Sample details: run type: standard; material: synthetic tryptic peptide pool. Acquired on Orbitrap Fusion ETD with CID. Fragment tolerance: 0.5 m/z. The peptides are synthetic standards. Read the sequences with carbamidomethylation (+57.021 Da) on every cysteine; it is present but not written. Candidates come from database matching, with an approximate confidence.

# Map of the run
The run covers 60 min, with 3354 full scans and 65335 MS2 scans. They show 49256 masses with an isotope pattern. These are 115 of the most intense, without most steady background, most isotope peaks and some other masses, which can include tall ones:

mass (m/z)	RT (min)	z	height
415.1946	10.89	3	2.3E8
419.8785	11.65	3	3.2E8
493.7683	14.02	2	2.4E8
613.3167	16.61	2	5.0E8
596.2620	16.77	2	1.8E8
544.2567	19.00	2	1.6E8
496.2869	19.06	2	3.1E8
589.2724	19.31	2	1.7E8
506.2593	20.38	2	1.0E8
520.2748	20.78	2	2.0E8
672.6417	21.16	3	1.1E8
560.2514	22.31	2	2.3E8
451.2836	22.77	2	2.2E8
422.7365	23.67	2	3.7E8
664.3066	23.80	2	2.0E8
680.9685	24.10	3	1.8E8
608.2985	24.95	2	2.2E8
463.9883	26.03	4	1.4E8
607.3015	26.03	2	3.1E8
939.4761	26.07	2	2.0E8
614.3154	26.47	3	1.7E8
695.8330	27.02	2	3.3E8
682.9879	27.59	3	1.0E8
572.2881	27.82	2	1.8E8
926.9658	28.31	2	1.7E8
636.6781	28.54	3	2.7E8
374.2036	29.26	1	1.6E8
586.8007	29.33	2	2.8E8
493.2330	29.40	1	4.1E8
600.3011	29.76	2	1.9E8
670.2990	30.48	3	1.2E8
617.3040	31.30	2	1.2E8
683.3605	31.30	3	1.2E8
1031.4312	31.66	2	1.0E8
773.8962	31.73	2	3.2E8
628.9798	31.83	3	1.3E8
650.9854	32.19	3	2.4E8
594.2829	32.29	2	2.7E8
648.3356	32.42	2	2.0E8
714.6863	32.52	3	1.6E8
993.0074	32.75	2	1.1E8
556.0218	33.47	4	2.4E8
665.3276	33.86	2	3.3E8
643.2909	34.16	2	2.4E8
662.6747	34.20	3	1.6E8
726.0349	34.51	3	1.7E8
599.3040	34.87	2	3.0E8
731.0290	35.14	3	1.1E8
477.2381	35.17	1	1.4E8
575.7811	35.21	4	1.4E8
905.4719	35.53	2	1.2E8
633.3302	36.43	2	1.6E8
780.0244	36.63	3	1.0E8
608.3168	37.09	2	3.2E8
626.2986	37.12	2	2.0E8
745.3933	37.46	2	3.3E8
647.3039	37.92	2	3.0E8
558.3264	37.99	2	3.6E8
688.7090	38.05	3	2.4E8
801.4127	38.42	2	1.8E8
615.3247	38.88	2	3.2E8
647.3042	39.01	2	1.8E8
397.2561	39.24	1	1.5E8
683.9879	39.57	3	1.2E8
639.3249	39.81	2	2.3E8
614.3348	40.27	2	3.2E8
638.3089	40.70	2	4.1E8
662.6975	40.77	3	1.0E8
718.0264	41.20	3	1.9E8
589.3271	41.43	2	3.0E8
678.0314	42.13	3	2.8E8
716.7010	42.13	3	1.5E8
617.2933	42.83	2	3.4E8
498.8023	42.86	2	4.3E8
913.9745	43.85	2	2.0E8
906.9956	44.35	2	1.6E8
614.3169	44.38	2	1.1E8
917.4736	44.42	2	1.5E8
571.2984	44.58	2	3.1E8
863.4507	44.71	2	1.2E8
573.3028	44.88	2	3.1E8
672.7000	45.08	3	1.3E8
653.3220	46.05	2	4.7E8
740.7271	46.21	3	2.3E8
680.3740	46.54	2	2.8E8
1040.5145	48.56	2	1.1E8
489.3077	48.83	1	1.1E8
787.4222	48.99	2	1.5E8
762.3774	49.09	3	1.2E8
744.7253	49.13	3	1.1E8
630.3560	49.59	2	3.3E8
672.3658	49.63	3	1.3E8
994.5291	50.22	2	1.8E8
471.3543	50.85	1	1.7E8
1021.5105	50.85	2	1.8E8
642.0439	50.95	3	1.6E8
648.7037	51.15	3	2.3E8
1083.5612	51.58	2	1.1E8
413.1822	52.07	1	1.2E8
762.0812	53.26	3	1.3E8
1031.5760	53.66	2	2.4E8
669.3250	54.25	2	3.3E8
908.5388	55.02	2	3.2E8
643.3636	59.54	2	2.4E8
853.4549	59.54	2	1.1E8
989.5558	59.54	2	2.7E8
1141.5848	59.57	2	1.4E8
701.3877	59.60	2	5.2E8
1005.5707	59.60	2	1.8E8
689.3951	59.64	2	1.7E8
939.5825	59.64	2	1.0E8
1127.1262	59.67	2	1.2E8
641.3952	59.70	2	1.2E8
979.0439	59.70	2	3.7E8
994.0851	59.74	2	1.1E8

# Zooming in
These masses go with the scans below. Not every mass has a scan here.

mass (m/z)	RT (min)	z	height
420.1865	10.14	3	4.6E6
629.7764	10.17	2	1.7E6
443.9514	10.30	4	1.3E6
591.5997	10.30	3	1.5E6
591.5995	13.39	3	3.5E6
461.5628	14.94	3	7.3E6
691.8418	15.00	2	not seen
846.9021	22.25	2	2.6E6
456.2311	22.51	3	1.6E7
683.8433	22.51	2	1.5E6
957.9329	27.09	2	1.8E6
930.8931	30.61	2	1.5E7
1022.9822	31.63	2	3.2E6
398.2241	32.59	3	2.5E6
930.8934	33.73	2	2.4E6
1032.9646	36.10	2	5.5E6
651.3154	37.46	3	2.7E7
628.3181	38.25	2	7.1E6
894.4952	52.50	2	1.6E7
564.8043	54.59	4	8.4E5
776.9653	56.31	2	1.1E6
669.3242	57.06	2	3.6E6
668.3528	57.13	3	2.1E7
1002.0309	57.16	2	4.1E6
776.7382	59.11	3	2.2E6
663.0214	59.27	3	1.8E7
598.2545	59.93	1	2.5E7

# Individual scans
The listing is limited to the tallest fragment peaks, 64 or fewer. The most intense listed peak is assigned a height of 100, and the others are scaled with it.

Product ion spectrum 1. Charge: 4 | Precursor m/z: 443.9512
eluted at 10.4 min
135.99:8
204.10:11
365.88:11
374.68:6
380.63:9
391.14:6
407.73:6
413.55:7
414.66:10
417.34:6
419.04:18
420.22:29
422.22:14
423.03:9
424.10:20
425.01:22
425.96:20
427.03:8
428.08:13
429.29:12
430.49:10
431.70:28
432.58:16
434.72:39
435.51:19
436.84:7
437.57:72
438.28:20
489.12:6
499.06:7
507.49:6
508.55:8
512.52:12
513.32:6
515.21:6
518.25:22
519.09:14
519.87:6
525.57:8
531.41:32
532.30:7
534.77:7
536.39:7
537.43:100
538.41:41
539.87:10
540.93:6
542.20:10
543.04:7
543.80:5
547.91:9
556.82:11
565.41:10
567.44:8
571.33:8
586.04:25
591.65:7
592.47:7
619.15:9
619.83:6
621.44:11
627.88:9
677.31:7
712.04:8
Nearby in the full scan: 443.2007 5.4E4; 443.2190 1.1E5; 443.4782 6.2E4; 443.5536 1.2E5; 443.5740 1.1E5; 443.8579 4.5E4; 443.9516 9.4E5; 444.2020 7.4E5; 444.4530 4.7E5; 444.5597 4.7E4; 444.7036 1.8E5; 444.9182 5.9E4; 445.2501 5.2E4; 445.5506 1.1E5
Fragment matches: 204.10: y2 +GK; 420.22: y4 +SE; 507.49: y9++; 556.82: y10++ +V; 621.44: y11++ +E; 537.43: y15+++; 627.88: b11++; 419.04: b11+++; 677.31: b12++ +V; 380.63: b7++ or b10+++
Possible sequences:
* YGSHSEVQHNDVSEGK (99%)

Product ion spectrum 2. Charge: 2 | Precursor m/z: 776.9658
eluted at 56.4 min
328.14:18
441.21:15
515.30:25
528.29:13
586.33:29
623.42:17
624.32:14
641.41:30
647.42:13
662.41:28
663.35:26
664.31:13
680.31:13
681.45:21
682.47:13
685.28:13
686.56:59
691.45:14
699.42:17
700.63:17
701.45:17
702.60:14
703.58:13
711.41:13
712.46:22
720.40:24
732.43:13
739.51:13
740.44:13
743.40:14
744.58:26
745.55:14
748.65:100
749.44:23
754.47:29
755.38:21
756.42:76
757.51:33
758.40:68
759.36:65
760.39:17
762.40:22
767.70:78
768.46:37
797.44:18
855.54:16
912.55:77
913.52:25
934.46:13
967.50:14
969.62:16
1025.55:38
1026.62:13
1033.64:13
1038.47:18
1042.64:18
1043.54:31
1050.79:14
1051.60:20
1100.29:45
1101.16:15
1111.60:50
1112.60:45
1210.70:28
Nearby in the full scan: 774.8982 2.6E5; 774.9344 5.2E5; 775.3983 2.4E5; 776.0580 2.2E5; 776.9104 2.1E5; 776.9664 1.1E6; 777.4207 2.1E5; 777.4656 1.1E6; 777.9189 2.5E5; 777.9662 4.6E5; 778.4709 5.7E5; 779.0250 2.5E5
Fragment matches: 515.30: y4; 586.33: y5 +A; 699.42: y6 +L; 756.42: y7 +G; 855.54: y8 +V; 912.55: y9 +G; 1025.55: y10 +L; 1210.70: y12 +GQ; 662.41: y13++ +L; 528.29: b6; 641.41: b7 +L; 797.44: b9 +GV; 967.50: b11 +GL; 1038.47: b12 +A; 681.45: y6-H2O; 623.42: b7-H2O; 680.31: b8-H2O; 767.70: precursor-H2O++; 757.51: y7 isotope; 913.52: y9 isotope; 1026.62: y10 isotope
Possible sequences:
* TGALGQLGVGLANLLR (99%)

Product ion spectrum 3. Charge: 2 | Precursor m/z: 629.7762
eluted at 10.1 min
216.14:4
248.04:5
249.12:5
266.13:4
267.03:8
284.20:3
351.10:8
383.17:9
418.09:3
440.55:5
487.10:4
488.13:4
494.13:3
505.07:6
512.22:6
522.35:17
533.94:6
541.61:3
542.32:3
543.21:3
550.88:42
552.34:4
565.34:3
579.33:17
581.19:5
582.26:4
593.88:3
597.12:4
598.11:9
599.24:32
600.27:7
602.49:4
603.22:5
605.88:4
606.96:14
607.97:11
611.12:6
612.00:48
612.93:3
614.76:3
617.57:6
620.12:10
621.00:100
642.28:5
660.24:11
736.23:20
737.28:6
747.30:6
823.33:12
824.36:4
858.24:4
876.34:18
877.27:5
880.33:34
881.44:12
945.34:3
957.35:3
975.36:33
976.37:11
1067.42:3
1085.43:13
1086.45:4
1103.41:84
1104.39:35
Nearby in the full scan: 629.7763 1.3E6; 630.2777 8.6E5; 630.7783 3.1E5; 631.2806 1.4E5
Fragment matches: 284.20: y2 +QH; 383.17: y3 +V; 512.22: y4 +E; 599.24: y5 +S; 736.23: y6 +H; 823.33: y7 +S; 880.33: y8 +G; 522.35: y9++ +Y; 550.88: y10++ +G; 579.33: y11++ +G; 216.14: b3 +TGG; 660.24: b7; 747.30: b8 +S; 876.34: b9 +E; 975.36: b10 +V; 1103.41: b11 +Q; 266.13: y2-H2O; 267.03: y2-NH3; 494.13: y4-H2O; 581.19: y5-H2O; 418.09: b5-H2O; 505.07: b6-H2O; 642.28: b7-H2O; 858.24: b9-H2O; 957.35: b10-H2O; 1085.43: b11-H2O; 351.10: a4; 621.00: precursor-H2O++; 600.27: y5 isotope; 737.28: y6 isotope; 824.36: y7 isotope; 877.27: b9 isotope; 881.44: y8 isotope; 976.37: b10 isotope; 1104.39: b11 isotope
Possible sequences:
* TGGYGSHSEVQH (99%)

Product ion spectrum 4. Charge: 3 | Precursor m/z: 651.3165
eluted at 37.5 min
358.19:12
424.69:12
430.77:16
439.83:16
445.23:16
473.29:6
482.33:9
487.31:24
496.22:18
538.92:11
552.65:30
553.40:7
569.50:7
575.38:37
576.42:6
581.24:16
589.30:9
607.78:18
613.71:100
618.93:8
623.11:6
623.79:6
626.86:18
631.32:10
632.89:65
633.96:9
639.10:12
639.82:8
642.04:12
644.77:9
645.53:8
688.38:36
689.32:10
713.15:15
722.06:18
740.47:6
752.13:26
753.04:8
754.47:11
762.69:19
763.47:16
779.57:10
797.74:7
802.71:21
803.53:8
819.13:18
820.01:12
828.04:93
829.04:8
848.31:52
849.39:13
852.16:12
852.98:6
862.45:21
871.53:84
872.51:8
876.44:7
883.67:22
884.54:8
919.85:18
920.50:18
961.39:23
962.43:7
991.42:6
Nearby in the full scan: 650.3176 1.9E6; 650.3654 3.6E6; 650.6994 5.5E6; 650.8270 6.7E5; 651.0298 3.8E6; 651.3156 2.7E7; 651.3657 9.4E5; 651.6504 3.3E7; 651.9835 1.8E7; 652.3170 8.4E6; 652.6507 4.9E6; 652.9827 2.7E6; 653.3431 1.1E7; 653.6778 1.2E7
Fragment matches: 358.19: y4; 445.23: y5 +S; 631.32: y6 +W; 688.38: y7 +G; 848.31: y8 +C; 961.39: y9 +L; 722.06: y14++; 779.57: y15++ +D; 828.04: y16++ +P; 871.53: y17++ +S; 919.85: y18++ +P; 613.71: y18+++; 439.83: b9++; 991.42: b10 +L; 496.22: b10++; 632.89: b12++ +LC; 754.47: b14++ +GW; 797.74: b15++ +S; 430.77: b9-H2O++; 487.31: b10-H2O++; 623.79: b12-H2O++; 552.65: b11++ or y16+++; 581.24: y11++ or y17+++; 689.32: y7 isotope; 849.39: y8 isotope; 962.43: y9 isotope
Possible sequences:
* LPSPDSGHSLLCGWSPGGK (99%)

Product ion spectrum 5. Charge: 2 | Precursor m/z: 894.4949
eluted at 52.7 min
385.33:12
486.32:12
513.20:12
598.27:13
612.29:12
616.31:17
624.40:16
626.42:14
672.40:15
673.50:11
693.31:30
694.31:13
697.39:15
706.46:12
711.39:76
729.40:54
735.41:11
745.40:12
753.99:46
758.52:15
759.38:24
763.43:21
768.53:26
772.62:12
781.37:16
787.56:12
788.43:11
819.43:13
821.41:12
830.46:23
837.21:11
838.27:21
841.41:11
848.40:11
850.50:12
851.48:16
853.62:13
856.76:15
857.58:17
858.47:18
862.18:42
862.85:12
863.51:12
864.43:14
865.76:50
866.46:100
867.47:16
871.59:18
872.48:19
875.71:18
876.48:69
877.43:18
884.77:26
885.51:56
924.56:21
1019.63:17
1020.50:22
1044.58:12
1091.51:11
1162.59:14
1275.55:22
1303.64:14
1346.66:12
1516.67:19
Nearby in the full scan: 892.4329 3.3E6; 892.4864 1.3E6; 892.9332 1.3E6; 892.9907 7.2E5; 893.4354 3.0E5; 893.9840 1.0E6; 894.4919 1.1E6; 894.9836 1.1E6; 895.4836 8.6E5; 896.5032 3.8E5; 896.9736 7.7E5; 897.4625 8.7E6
Fragment matches: no assignments
Possible sequences: unknown

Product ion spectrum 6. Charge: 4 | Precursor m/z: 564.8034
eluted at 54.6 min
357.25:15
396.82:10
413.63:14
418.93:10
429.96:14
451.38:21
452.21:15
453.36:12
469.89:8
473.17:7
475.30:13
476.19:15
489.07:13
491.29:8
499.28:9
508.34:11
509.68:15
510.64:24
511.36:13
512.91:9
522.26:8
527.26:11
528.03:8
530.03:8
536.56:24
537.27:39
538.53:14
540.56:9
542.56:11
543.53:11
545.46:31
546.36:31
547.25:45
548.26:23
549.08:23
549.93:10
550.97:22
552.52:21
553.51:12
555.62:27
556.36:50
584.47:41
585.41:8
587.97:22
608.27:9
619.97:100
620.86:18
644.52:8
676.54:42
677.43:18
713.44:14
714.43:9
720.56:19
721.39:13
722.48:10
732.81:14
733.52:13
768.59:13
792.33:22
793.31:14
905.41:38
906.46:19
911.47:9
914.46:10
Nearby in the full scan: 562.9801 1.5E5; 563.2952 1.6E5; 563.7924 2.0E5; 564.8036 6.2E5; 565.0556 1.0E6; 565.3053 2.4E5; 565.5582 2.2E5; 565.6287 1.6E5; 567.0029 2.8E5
Fragment matches: 584.47: y10++; 619.97: y11++ +A; 676.54: y12++ +I; 768.59: y14++ +AL; 608.27: b5; 792.33: b7 +IA; 905.41: b8 +L; 545.46: b10++ +IA; 793.31: b7 isotope
Possible sequences:
* PPYSYIALIAM[+15.9949]AIAHAPERR (99%)

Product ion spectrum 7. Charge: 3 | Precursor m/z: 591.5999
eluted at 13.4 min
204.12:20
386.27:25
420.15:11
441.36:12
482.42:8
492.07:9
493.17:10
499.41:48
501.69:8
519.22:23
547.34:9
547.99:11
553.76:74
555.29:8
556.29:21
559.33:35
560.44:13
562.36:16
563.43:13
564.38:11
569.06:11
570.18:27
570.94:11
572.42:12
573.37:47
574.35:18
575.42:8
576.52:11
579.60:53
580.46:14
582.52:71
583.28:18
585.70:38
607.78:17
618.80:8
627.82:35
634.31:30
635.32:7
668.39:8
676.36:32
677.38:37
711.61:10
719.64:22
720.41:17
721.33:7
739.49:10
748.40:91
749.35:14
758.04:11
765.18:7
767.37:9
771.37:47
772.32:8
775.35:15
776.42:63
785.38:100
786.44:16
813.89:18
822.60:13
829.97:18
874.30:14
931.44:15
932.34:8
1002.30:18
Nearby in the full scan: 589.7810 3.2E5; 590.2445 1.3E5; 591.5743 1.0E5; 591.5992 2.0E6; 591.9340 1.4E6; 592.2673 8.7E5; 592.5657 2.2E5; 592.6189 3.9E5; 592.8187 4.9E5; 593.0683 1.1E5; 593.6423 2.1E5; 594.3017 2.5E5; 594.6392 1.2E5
Same neutral mass as scan 1, at another charge, but 3 min later. The peaks in common include that scan's b11++, b12++, y2 and y4.
Fragment matches: 204.12: y2 +GK; 420.15: y4 +SE; 519.22: y5 +V; 634.31: y6 +D; 748.40: y7 +N; 570.18: b10++; 627.82: b11++ +D; 677.38: b12++ +V; 785.38: b14++ +SE; 813.89: b15++ +G; 618.80: b11-H2O++; 668.39: b12-H2O++; 776.42: b14-H2O++ or y14++; 585.70: precursor-H2O+++; 635.32: y6 isotope; 749.35: y7 isotope
Possible sequences:
* YGSHSEVQHNDVSEGK (99%)

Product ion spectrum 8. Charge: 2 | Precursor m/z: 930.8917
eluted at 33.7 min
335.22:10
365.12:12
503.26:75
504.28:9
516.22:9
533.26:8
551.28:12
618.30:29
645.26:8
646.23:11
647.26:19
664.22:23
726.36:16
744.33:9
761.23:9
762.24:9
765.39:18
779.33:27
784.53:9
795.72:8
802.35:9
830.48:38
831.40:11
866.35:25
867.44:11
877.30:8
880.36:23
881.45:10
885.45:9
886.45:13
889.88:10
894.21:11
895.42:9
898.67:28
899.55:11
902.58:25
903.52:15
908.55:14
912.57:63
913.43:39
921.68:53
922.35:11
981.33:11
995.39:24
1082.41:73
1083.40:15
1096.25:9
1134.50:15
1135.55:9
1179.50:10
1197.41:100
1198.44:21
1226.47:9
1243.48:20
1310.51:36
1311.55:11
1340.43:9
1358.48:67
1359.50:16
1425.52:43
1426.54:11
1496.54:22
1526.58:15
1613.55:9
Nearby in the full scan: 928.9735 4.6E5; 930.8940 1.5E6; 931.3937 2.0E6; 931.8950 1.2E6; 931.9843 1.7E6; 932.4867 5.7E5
Fragment matches: 335.22: y3 +STK; 503.26: y5 +PA; 618.30: y6 +D; 765.39: y7 +F; 880.36: y8 +D; 995.39: y9 +D; 1082.41: y10 +S; 779.33: b7; 866.35: b8 +S; 981.33: b9 +D; 1096.25: b10 +D; 1243.48: b11 +F; 1358.48: b12 +D; 1526.58: b14 +PA; 1613.55: b15 +S; 1179.50: y11-NH3; 647.26: b6-H2O; 761.23: b7-H2O; 762.24: b7-NH3; 1226.47: b11-NH3; 1340.43: b12-H2O; 921.68: precursor-H2O++; 504.28: y5 isotope; 867.44: b8 isotope; 881.45: y8 isotope; 1083.40: y10 isotope; 1359.50: b12 isotope
Possible sequences:
* YADLDSNSDDFDPASTK (99%)

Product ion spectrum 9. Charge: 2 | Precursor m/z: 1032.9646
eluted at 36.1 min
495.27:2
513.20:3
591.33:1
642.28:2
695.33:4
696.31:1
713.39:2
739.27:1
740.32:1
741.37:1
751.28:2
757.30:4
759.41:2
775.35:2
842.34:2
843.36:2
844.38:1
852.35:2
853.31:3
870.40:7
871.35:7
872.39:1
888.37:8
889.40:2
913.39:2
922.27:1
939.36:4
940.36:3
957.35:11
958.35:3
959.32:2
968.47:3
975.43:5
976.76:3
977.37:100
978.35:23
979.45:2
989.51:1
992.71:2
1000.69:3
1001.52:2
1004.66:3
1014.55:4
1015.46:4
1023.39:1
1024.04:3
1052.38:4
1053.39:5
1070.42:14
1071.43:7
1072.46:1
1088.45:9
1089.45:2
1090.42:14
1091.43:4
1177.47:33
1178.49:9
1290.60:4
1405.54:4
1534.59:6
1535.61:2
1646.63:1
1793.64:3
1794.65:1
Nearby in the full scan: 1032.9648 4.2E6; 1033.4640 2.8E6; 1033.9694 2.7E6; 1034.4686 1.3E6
Fragment matches: 751.28: y6; 977.37: y8 +PE; 1090.42: y9 +L; 1177.47: y10 +S; 1290.60: y11 +I; 1405.54: y12 +D; 1534.59: y13 +E; 888.37: b8; 975.43: b9 +S; 1088.45: b10 +L; 1646.63: b15; 1793.64: b16 +M[+15.9949]; 513.20: b5-H2O; 757.30: b7-H2O; 870.40: b8-H2O; 957.35: b9-H2O; 1070.42: b10-H2O; 1024.04: precursor-H2O++; 889.40: b8 isotope; 978.35: y8 isotope; 1089.45: b10 isotope; 1091.43: y9 isotope; 1178.49: y10 isotope; 1535.61: y13 isotope; 1794.65: b16 isotope
Possible sequences:
* SENSIEDISLPECTAM[+15.9949]PR (99%)

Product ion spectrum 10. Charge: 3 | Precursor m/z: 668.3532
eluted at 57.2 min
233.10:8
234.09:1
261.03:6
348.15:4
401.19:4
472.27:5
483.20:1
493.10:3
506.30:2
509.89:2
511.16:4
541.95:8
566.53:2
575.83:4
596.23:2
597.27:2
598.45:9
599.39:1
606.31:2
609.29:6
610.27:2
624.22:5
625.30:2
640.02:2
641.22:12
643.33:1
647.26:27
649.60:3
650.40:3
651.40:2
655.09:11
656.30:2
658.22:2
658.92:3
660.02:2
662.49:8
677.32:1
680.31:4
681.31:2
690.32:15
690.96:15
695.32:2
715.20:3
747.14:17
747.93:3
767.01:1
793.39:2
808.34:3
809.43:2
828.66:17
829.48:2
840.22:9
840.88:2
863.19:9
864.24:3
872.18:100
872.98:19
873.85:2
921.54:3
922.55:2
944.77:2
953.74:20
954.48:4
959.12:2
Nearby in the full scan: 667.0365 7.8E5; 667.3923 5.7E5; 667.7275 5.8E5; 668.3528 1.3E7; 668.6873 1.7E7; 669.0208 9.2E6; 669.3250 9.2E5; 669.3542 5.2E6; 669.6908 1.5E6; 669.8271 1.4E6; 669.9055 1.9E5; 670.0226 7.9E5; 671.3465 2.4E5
Fragment matches: 401.19: y3 +PER; 472.27: y4 +A; 609.29: y5 +H; 680.31: y6 +A; 506.30: y9++ +M[+15.9949]AI; 541.95: y10++ +A; 598.45: y11++ +I; 655.09: y12++ +L; 690.32: y13++ +A; 747.14: y14++ +I; 828.66: y15++ +Y; 872.18: y16++ +S; 953.74: y17++ +Y; 261.03: b2 +PY; 348.15: b3 +S; 511.16: b4 +Y; 624.22: b5 +I; 695.32: b6 +A; 808.34: b7 +L; 921.54: b8 +I; 233.10: a2; 610.27: y5 isotope; 625.30: b5 isotope; 681.31: y6 isotope; 809.43: b7 isotope; 922.55: b8 isotope
Possible sequences:
* PYSYIALIAM[+15.9949]AIAHAPER (99%)

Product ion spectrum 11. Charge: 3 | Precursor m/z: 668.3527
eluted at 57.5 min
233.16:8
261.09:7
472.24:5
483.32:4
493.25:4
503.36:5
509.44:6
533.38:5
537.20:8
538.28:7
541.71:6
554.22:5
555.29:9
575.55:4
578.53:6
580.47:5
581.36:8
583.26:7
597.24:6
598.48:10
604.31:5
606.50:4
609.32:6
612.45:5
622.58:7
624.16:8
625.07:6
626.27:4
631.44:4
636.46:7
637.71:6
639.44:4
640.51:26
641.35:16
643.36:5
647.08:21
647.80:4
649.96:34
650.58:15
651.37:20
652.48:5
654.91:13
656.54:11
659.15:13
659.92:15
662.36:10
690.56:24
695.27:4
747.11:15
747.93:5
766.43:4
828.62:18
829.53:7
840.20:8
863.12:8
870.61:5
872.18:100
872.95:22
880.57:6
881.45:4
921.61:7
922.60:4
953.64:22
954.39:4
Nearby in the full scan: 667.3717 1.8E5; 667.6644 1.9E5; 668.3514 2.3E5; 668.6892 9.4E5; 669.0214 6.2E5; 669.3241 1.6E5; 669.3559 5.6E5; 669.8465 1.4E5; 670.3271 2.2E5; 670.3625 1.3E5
The same precursor as scan 10 and at about the same time. Shared peaks include scan 10's y5, y11++, y12++, y13++, y14++, y15++, y16++ and y17++.
Fragment matches: 472.24: y4; 609.32: y5 +H; 598.48: y11++; 654.91: y12++ +L; 690.56: y13++ +A; 747.11: y14++ +I; 828.62: y15++ +Y; 872.18: y16++ +S; 953.64: y17++ +Y; 261.09: b2 +PY; 624.16: b5 +SYI; 695.27: b6 +A; 921.61: b8 +LI; 766.43: b14++; 863.12: y16-H2O++; 493.25: b4-H2O; 233.16: a2; 922.60: b8 isotope
Possible sequences:
* PYSYIALIAM[+15.9949]AIAHAPER (99%)

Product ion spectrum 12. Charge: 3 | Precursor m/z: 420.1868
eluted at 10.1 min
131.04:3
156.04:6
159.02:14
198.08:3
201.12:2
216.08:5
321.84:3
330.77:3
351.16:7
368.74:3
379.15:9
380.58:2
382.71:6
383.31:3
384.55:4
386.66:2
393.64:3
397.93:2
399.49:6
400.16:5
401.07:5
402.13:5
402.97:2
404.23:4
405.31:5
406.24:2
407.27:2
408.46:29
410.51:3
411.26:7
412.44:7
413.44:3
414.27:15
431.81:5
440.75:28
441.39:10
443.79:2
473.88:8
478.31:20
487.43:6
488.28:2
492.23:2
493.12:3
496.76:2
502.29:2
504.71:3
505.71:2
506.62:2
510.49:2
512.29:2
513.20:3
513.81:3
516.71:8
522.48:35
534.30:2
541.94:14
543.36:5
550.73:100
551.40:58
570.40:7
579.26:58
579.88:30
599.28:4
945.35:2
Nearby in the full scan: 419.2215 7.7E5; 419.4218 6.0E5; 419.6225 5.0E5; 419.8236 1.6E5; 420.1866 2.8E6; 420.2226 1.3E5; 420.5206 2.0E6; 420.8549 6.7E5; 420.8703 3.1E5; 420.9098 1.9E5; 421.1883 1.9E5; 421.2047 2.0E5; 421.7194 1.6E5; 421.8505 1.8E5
Same neutral mass as scan 3, in a different charge state and at about the same time. Recurring here: scan 3's b3, y3, y4, y5, y9++, y10++ and y11++.
Fragment matches: 156.04: y1 +H; 383.31: y3 +VQ; 512.29: y4 +E; 599.28: y5 +S; 368.74: y6++ +H; 440.75: y8++ +GS; 522.48: y9++ +Y; 550.73: y10++ +G; 579.26: y11++ +G; 159.02: b2 +TG; 216.08: b3 +G; 379.15: b4 +Y; 330.77: b7++ +GSH; 541.94: y10-H2O++; 198.08: b3-H2O; 131.04: a2; 414.27: precursor-H2O+++
Possible sequences:
* TGGYGSHSEVQH (99%)

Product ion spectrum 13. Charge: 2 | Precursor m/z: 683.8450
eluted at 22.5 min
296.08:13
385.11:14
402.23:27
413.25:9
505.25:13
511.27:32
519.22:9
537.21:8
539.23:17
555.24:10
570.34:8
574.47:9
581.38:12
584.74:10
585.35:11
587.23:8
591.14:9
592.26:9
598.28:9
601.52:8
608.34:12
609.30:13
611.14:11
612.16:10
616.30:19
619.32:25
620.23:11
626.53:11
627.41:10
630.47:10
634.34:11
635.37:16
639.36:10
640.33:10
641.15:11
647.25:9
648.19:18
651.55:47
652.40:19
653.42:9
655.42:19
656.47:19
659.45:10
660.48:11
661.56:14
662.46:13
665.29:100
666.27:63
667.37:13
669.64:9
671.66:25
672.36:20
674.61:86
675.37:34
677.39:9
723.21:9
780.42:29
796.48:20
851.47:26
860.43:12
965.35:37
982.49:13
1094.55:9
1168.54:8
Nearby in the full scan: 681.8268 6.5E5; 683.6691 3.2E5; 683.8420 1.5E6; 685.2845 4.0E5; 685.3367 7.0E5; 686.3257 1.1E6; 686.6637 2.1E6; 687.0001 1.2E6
Fragment matches: 402.23: y4; 539.23: y5 +H; 652.40: y6 +L; 780.42: y8 +GA; 851.47: y9 +A; 982.49: y10 +M; 1168.54: y12 +AD; 584.74: y12++; 385.11: b4; 587.23: b6 +MA; 965.35: b10; 634.34: y6-H2O; 616.30: a7; 635.37: y6-NH3 or y13++; 674.61: precursor-H2O++; 653.42: y6 isotope
Possible sequences:
* PTADMAGALHPSAK (99%)

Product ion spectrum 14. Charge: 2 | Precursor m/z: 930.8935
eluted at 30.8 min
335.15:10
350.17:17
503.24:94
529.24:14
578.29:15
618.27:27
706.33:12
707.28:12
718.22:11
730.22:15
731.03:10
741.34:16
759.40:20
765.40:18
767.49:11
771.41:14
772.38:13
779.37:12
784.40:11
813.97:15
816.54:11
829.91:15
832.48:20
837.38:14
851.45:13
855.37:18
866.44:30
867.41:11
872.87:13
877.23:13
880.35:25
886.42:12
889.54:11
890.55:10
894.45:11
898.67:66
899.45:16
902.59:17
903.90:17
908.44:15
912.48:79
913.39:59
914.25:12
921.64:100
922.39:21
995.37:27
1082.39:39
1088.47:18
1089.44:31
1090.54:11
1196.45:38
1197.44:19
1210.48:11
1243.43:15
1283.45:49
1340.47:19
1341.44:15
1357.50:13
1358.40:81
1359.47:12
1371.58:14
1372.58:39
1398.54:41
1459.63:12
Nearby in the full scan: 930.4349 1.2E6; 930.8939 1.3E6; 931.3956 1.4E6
Same precursor as scan 8, but 3 min earlier. The peaks in common include scan 8's b12, y3, y5, y6, y7, y8, y9 and y10.
Fragment matches: 335.15: y3 +STK; 503.24: y5 +PA; 618.27: y6 +D; 765.40: y7 +F; 880.35: y8 +D; 995.37: y9 +D; 1082.39: y10 +S; 1196.45: y11 +N; 1283.45: y12 +S; 1398.54: y13 +D; 813.97: y15++ +DL; 350.17: b3 +YAD; 578.29: b5 +LD; 779.37: b7 +SN; 866.44: b8 +S; 1243.43: b11 +DDF; 1358.40: b12 +D; 1340.47: b12-H2O; 921.64: precursor-H2O++; 867.41: b8 isotope; 1197.44: y11 isotope; 1359.47: b12 isotope
Possible sequences:
* YADLDSNSDDFDPASTK (99%)

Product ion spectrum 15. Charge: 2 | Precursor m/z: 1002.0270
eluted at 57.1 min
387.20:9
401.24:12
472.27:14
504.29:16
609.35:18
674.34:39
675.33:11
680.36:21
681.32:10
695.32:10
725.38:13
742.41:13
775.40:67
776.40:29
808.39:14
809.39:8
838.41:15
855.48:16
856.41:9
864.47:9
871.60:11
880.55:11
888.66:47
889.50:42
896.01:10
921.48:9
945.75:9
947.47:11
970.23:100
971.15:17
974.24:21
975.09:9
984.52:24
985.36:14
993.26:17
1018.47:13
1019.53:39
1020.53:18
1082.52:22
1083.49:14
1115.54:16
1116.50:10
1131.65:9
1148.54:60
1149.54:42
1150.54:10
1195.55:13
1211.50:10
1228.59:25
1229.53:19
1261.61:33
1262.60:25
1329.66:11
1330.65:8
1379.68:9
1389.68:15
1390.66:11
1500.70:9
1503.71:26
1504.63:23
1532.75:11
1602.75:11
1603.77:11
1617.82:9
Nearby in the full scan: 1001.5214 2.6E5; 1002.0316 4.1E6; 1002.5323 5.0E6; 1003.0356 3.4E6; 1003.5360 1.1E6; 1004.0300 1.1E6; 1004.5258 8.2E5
Same neutral mass as scan 10, at another charge and at about the same time. The peaks in common include that scan's b6, b7, b8, y3, y4, y5 and y6.
Fragment matches: 401.24: y3 +PER; 472.27: y4 +A; 609.35: y5 +H; 680.36: y6 +A; 864.47: y8 +AI; 1082.52: y10 +AM[+15.9949]; 1195.55: y11 +I; 1379.68: y13 +AL; 695.32: b6; 808.39: b7 +L; 921.48: b8 +I; 1602.75: b15; 775.40: y7-H2O; 993.26: precursor-H2O++; 681.32: y6 isotope; 776.40: y7-H2O isotope; 809.39: b7 isotope; 1083.49: y10 isotope; 1603.77: b15 isotope
Possible sequences:
* PYSYIALIAM[+15.9949]AIAHAPER (99%)

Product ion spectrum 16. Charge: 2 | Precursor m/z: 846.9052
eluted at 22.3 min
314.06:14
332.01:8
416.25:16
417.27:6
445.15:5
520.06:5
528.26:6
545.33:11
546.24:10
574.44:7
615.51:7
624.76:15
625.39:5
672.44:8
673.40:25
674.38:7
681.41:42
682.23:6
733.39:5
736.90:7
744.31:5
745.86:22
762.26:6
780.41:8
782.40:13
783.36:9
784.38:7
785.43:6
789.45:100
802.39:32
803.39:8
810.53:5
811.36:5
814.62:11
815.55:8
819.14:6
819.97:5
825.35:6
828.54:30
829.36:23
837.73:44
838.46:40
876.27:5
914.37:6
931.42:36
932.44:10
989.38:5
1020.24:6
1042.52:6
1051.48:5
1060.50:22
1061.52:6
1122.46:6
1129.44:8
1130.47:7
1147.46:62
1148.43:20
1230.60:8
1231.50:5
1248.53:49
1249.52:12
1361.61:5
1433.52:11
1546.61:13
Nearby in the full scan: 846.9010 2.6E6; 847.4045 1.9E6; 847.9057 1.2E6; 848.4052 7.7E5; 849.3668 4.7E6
Fragment matches: 416.25: y3 +RLK; 545.33: y4 +E; 673.40: y5 +Q; 802.39: y6 +E; 931.42: y7 +E; 1060.50: y8 +E; 1147.46: y9 +S; 574.44: y9++; 1248.53: y10 +T; 624.76: y10++; 1361.61: y11 +L; 681.41: y11++; 745.86: y12++ +E; 789.45: y13++ +S; 332.01: b3 +DSE; 445.15: b4 +L; 546.24: b5 +T; 762.26: b7 +SE; 1020.24: b9 +EE; 1148.43: b10 +Q; 1433.52: b12 +ER; 1546.61: b13 +L; 914.37: y7-NH3; 1042.52: y8-H2O; 1129.44: y9-H2O; 1230.60: y10-H2O; 780.41: y13-H2O++; 314.06: b3-H2O; 744.31: b7-H2O; 837.73: precursor-H2O++; 674.38: y5 isotope; 803.39: y6 isotope; 932.44: y7 isotope; 1061.52: y8 isotope; 1249.52: y10 isotope
Possible sequences:
* DSELTSEEEQERLK (90%)

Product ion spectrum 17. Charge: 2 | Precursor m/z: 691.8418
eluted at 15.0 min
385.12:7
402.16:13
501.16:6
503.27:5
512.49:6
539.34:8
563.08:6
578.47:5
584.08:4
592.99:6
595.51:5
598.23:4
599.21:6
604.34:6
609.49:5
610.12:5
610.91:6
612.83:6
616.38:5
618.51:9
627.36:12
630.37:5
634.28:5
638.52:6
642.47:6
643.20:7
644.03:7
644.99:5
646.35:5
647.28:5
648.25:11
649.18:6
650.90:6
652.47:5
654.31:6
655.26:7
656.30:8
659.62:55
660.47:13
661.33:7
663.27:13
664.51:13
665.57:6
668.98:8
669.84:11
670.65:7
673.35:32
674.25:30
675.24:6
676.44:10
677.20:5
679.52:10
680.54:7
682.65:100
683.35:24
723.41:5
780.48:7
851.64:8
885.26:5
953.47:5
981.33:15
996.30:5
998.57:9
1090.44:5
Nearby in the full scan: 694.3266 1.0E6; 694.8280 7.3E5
Against scan 13, the neutral mass is about 15.99 Da heavier. Shared peaks include that scan's y4, y5, y6, y8 and y9. Shifted by that mass: scan 13's b10 to 981.33, y10 to 998.57.
Fragment matches: 402.16: y4; 539.34: y5 +H; 652.47: y6 +L; 723.41: y7 +A; 780.48: y8 +G; 851.64: y9 +A; 998.57: y10 +M[+15.9949]; 981.33: b10; 682.65: precursor-H2O++
Possible sequences:
* PTADM[+15.9949]AGALHPSAK (99%)

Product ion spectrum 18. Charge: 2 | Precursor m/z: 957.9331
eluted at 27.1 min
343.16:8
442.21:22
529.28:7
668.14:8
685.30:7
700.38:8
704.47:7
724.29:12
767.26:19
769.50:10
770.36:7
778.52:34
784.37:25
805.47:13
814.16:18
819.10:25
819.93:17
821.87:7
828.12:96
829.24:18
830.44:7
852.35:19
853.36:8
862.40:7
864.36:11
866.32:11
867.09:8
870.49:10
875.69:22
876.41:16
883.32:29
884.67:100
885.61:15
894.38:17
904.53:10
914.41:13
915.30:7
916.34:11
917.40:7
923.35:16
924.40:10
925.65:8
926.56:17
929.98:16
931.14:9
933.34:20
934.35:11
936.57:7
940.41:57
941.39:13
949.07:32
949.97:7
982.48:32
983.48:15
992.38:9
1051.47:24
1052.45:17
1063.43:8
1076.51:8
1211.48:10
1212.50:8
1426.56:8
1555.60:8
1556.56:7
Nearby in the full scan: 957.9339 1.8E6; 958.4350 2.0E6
Fragment matches: 704.47: y6; 864.36: y7 +C; 992.38: y8 +Q; 1063.43: y9 +A; 914.41: y16++; 724.29: b7; 852.35: b8 +Q; 923.35: b9 +A; 1051.47: b10 +Q; 1211.48: b11 +C; 1426.56: b13 +SQ; 1555.60: b14 +E; 778.52: b14++; 828.12: b15++ +V; 884.67: b16++ +L; 343.16: y3-NH3; 949.07: precursor-H2O++; 853.36: b8 isotope; 924.40: b9 isotope; 1052.45: b10 isotope; 1212.50: b11 isotope; 1556.56: b14 isotope
Possible sequences:
* SGEAHELQAQCSQEVLE (99%)

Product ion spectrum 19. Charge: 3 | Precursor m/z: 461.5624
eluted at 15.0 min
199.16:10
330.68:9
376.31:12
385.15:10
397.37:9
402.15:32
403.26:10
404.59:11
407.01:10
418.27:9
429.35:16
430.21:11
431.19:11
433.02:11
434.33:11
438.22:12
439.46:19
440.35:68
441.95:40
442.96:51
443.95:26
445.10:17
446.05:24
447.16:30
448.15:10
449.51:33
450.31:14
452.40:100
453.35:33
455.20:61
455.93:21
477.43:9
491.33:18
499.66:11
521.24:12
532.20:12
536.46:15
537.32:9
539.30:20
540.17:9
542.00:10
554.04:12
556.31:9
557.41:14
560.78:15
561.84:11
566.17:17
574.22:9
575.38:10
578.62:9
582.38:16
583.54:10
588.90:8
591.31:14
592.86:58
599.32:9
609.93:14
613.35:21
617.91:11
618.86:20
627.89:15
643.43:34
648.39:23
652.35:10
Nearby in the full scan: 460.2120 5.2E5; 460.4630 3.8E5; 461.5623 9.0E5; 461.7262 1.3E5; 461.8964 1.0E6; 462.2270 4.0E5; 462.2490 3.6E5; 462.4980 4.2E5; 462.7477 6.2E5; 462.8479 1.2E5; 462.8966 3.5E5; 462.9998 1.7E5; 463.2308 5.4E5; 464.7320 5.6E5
Same neutral mass as scan 17, in a different charge state and at about the same time. The peaks in common include scan 17's y4, y5 and y6.
Fragment matches: 402.15: y4; 539.30: y5 +H; 652.35: y6 +L; 557.41: y11++; 592.86: y12++ +A; 643.43: y13++ +T; 199.16: b2 +PT; 385.15: b4 +AD; 532.20: b5 +M[+15.9949]; 330.68: b7++ +AG; 618.86: b13++; 403.26: y4 isotope; 540.17: y5 isotope
Possible sequences:
* PTADM[+15.9949]AGALHPSAK (99%)

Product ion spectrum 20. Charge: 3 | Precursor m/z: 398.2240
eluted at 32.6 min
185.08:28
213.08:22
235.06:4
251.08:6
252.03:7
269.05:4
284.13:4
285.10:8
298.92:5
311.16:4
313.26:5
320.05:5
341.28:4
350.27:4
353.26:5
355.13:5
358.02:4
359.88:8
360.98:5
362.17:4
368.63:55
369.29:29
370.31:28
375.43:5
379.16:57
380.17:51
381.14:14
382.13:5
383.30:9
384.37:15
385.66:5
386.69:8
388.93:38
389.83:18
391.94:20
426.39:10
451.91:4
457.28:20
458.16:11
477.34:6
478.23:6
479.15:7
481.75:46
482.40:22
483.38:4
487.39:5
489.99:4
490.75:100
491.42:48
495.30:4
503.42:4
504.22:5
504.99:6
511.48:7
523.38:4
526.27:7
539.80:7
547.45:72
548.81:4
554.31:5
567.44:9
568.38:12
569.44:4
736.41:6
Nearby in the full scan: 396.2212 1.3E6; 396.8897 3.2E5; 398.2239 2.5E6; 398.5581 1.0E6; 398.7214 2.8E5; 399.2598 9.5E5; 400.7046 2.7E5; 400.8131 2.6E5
Fragment matches: 284.13: y2 +HK; 526.27: y4 +EL; 736.41: y6 +PL; 368.63: y6++; 426.39: y7++ +D; 490.75: y8++ +E; 547.45: y9++ +L; 213.08: b2 +VL; 457.28: b4 +ED; 554.31: b5 +P; 379.16: y3-H2O; 185.08: a2
Possible sequences:
* VLEDPLELHK (99%)

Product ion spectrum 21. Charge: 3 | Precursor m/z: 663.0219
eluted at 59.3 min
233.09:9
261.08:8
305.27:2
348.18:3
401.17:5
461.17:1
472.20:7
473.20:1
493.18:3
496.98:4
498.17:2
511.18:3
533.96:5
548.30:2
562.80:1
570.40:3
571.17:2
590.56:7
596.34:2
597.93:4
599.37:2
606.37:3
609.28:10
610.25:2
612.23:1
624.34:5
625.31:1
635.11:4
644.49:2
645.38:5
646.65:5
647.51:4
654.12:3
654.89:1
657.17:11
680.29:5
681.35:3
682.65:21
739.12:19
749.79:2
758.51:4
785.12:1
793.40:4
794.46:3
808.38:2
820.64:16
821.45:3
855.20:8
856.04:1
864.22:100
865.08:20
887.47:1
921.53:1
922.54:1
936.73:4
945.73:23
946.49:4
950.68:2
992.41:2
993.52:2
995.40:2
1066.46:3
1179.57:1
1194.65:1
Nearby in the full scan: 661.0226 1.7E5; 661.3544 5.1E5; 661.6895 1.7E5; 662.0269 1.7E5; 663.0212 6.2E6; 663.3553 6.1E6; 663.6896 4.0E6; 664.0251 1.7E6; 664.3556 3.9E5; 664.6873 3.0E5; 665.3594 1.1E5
Relative to scan 11, the neutral mass is about 15.99 Da lighter. Recurring here: that scan's b2, b5, y4 and y5. Moved by the same mass, divided by the ion's charge: that scan's b14++ to 758.51, y11++ to 590.56, y13++ to 682.65, y14++ to 739.12, y15++ to 820.64.
Fragment matches: 401.17: y3 +PER; 472.20: y4 +A; 609.28: y5 +H; 680.29: y6 +A; 793.40: y7 +I; 995.40: y9 +MA; 1066.46: y10 +A; 533.96: y10++; 1179.57: y11 +I; 590.56: y11++; 682.65: y13++ +AL; 739.12: y14++ +I; 820.64: y15++ +Y; 864.22: y16++ +S; 945.73: y17++ +Y; 261.08: b2 +PY; 348.18: b3 +S; 511.18: b4 +Y; 624.34: b5 +I; 808.38: b7 +AL; 496.98: b9++ +IA; 597.93: b11++ +MA; 758.51: b14++ +IAH; 645.38: b12-H2O++; 233.09: a2; 657.17: precursor-H2O+++; 473.20: y4 isotope; 610.25: y5 isotope; 625.31: b5 isotope; 681.35: y6 isotope; 794.46: y7 isotope
Possible sequences:
* PYSYIALIAMAIAHAPER (99%)

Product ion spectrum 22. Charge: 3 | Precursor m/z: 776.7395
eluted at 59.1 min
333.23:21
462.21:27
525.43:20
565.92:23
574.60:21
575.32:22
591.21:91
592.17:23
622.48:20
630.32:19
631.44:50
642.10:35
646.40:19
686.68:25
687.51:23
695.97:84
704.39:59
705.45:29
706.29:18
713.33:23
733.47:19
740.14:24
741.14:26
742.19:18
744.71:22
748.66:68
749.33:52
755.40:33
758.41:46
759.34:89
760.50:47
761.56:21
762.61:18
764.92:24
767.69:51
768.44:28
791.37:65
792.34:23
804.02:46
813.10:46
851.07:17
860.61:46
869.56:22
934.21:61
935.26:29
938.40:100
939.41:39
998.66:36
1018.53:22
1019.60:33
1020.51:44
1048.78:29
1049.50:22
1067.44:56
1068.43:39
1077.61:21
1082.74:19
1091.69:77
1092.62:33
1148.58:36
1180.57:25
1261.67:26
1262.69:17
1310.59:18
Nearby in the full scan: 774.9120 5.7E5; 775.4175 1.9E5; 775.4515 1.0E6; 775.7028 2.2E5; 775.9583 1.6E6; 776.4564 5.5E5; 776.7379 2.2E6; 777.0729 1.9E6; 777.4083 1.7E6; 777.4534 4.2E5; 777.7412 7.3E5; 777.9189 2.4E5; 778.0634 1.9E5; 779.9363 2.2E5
Fragment matches: 333.23: y2 +WK; 462.21: y3 +E; 591.21: y4 +E; 704.39: y5 +L; 791.37: y6 +S; 938.40: y7 +F; 1067.44: y8 +E; 1180.57: y9 +I; 733.47: y12++ +DVA; 1048.78: y17++; 1077.61: b9; 1148.58: b10 +A; 1261.67: b11 +I; 631.44: b11++; 695.97: b12++ +E; 813.10: b14++ +FS; 869.56: b15++ +L; 934.21: b16++ +E; 998.66: b17++ +E; 1091.69: b18++ +W; 1049.50: y8-H2O; 565.92: b10-H2O++; 622.48: b11-H2O++; 804.02: b14-H2O++; 860.61: b15-H2O++; 1082.74: b18-H2O++; 592.17: y4 isotope; 705.45: y5 isotope; 792.34: y6 isotope; 939.41: y7 isotope; 1068.43: y8 isotope; 1262.69: b11 isotope
Possible sequences:
* MTLLTFRDVAIEFSLEEWK (99%)

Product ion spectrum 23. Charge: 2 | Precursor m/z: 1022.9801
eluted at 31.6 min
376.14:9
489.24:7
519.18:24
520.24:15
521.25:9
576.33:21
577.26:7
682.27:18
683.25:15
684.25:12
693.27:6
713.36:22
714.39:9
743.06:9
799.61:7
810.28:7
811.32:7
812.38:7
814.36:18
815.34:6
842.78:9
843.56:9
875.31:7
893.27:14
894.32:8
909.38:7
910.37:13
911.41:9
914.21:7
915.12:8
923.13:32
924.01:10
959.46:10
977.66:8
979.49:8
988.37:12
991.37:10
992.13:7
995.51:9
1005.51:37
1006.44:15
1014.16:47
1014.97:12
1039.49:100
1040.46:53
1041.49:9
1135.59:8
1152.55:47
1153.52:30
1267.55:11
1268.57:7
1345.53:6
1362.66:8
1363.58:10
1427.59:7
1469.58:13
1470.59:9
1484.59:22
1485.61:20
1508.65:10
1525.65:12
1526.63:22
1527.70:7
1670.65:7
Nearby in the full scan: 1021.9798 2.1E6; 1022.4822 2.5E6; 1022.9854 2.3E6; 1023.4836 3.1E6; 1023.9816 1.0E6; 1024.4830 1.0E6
Fragment matches: 376.14: y3 +SNR; 489.24: y4 +L; 576.33: y5 +S; 713.36: y6 +H; 814.36: y7 +T; 1039.49: y9 +PQ; 1152.55: y10 +L; 1267.55: y11 +D; 1427.59: y12 +C; 1484.59: y13 +G; 743.06: y13++; 799.61: y14++ +L; 842.78: y15++ +S; 923.13: y16++ +C; 979.49: y17++ +I; 893.27: b8; 1469.58: b13; 1135.59: y10-NH3; 875.31: b8-H2O; 988.37: b9-H2O; 1014.16: precursor-H2O++; 577.26: y5 isotope; 815.34: y7 isotope; 894.32: b8 isotope; 1040.46: y9 isotope; 1153.52: y10 isotope; 1268.57: y11 isotope; 1470.59: b13 isotope; 1485.61: y13 isotope
Possible sequences:
* SICSLGCDLPQTHSLSNR (99%)

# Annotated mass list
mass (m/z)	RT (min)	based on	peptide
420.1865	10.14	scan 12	TGGYGSHSEVQH
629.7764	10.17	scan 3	TGGYGSHSEVQH
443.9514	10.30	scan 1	YGSHSEVQHNDVSEGK
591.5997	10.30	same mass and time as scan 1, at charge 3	YGSHSEVQHNDVSEGK
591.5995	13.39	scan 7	YGSHSEVQHNDVSEGK
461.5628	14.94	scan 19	PTADM[+15.9949]AGALHPSAK
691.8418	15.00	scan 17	PTADM[+15.9949]AGALHPSAK
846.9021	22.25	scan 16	DSELTSEEEQERLK
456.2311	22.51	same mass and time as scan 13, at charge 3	PTADMAGALHPSAK
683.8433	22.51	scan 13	PTADMAGALHPSAK
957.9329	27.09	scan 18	SGEAHELQAQCSQEVLE
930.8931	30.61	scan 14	YADLDSNSDDFDPASTK
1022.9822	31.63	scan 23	SICSLGCDLPQTHSLSNR
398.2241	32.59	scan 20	VLEDPLELHK
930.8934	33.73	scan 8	YADLDSNSDDFDPASTK
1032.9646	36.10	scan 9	SENSIEDISLPECTAM[+15.9949]PR
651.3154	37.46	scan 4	LPSPDSGHSLLCGWSPGGK
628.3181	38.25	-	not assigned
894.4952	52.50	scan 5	not assigned
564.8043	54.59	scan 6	PPYSYIALIAM[+15.9949]AIAHAPERR
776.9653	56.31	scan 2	TGALGQLGVGLANLLR
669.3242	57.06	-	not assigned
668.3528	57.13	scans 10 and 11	PYSYIALIAM[+15.9949]AIAHAPER
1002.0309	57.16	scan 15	PYSYIALIAM[+15.9949]AIAHAPER
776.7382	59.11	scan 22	MTLLTFRDVAIEFSLEEWK
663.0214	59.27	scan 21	PYSYIALIAMAIAHAPER
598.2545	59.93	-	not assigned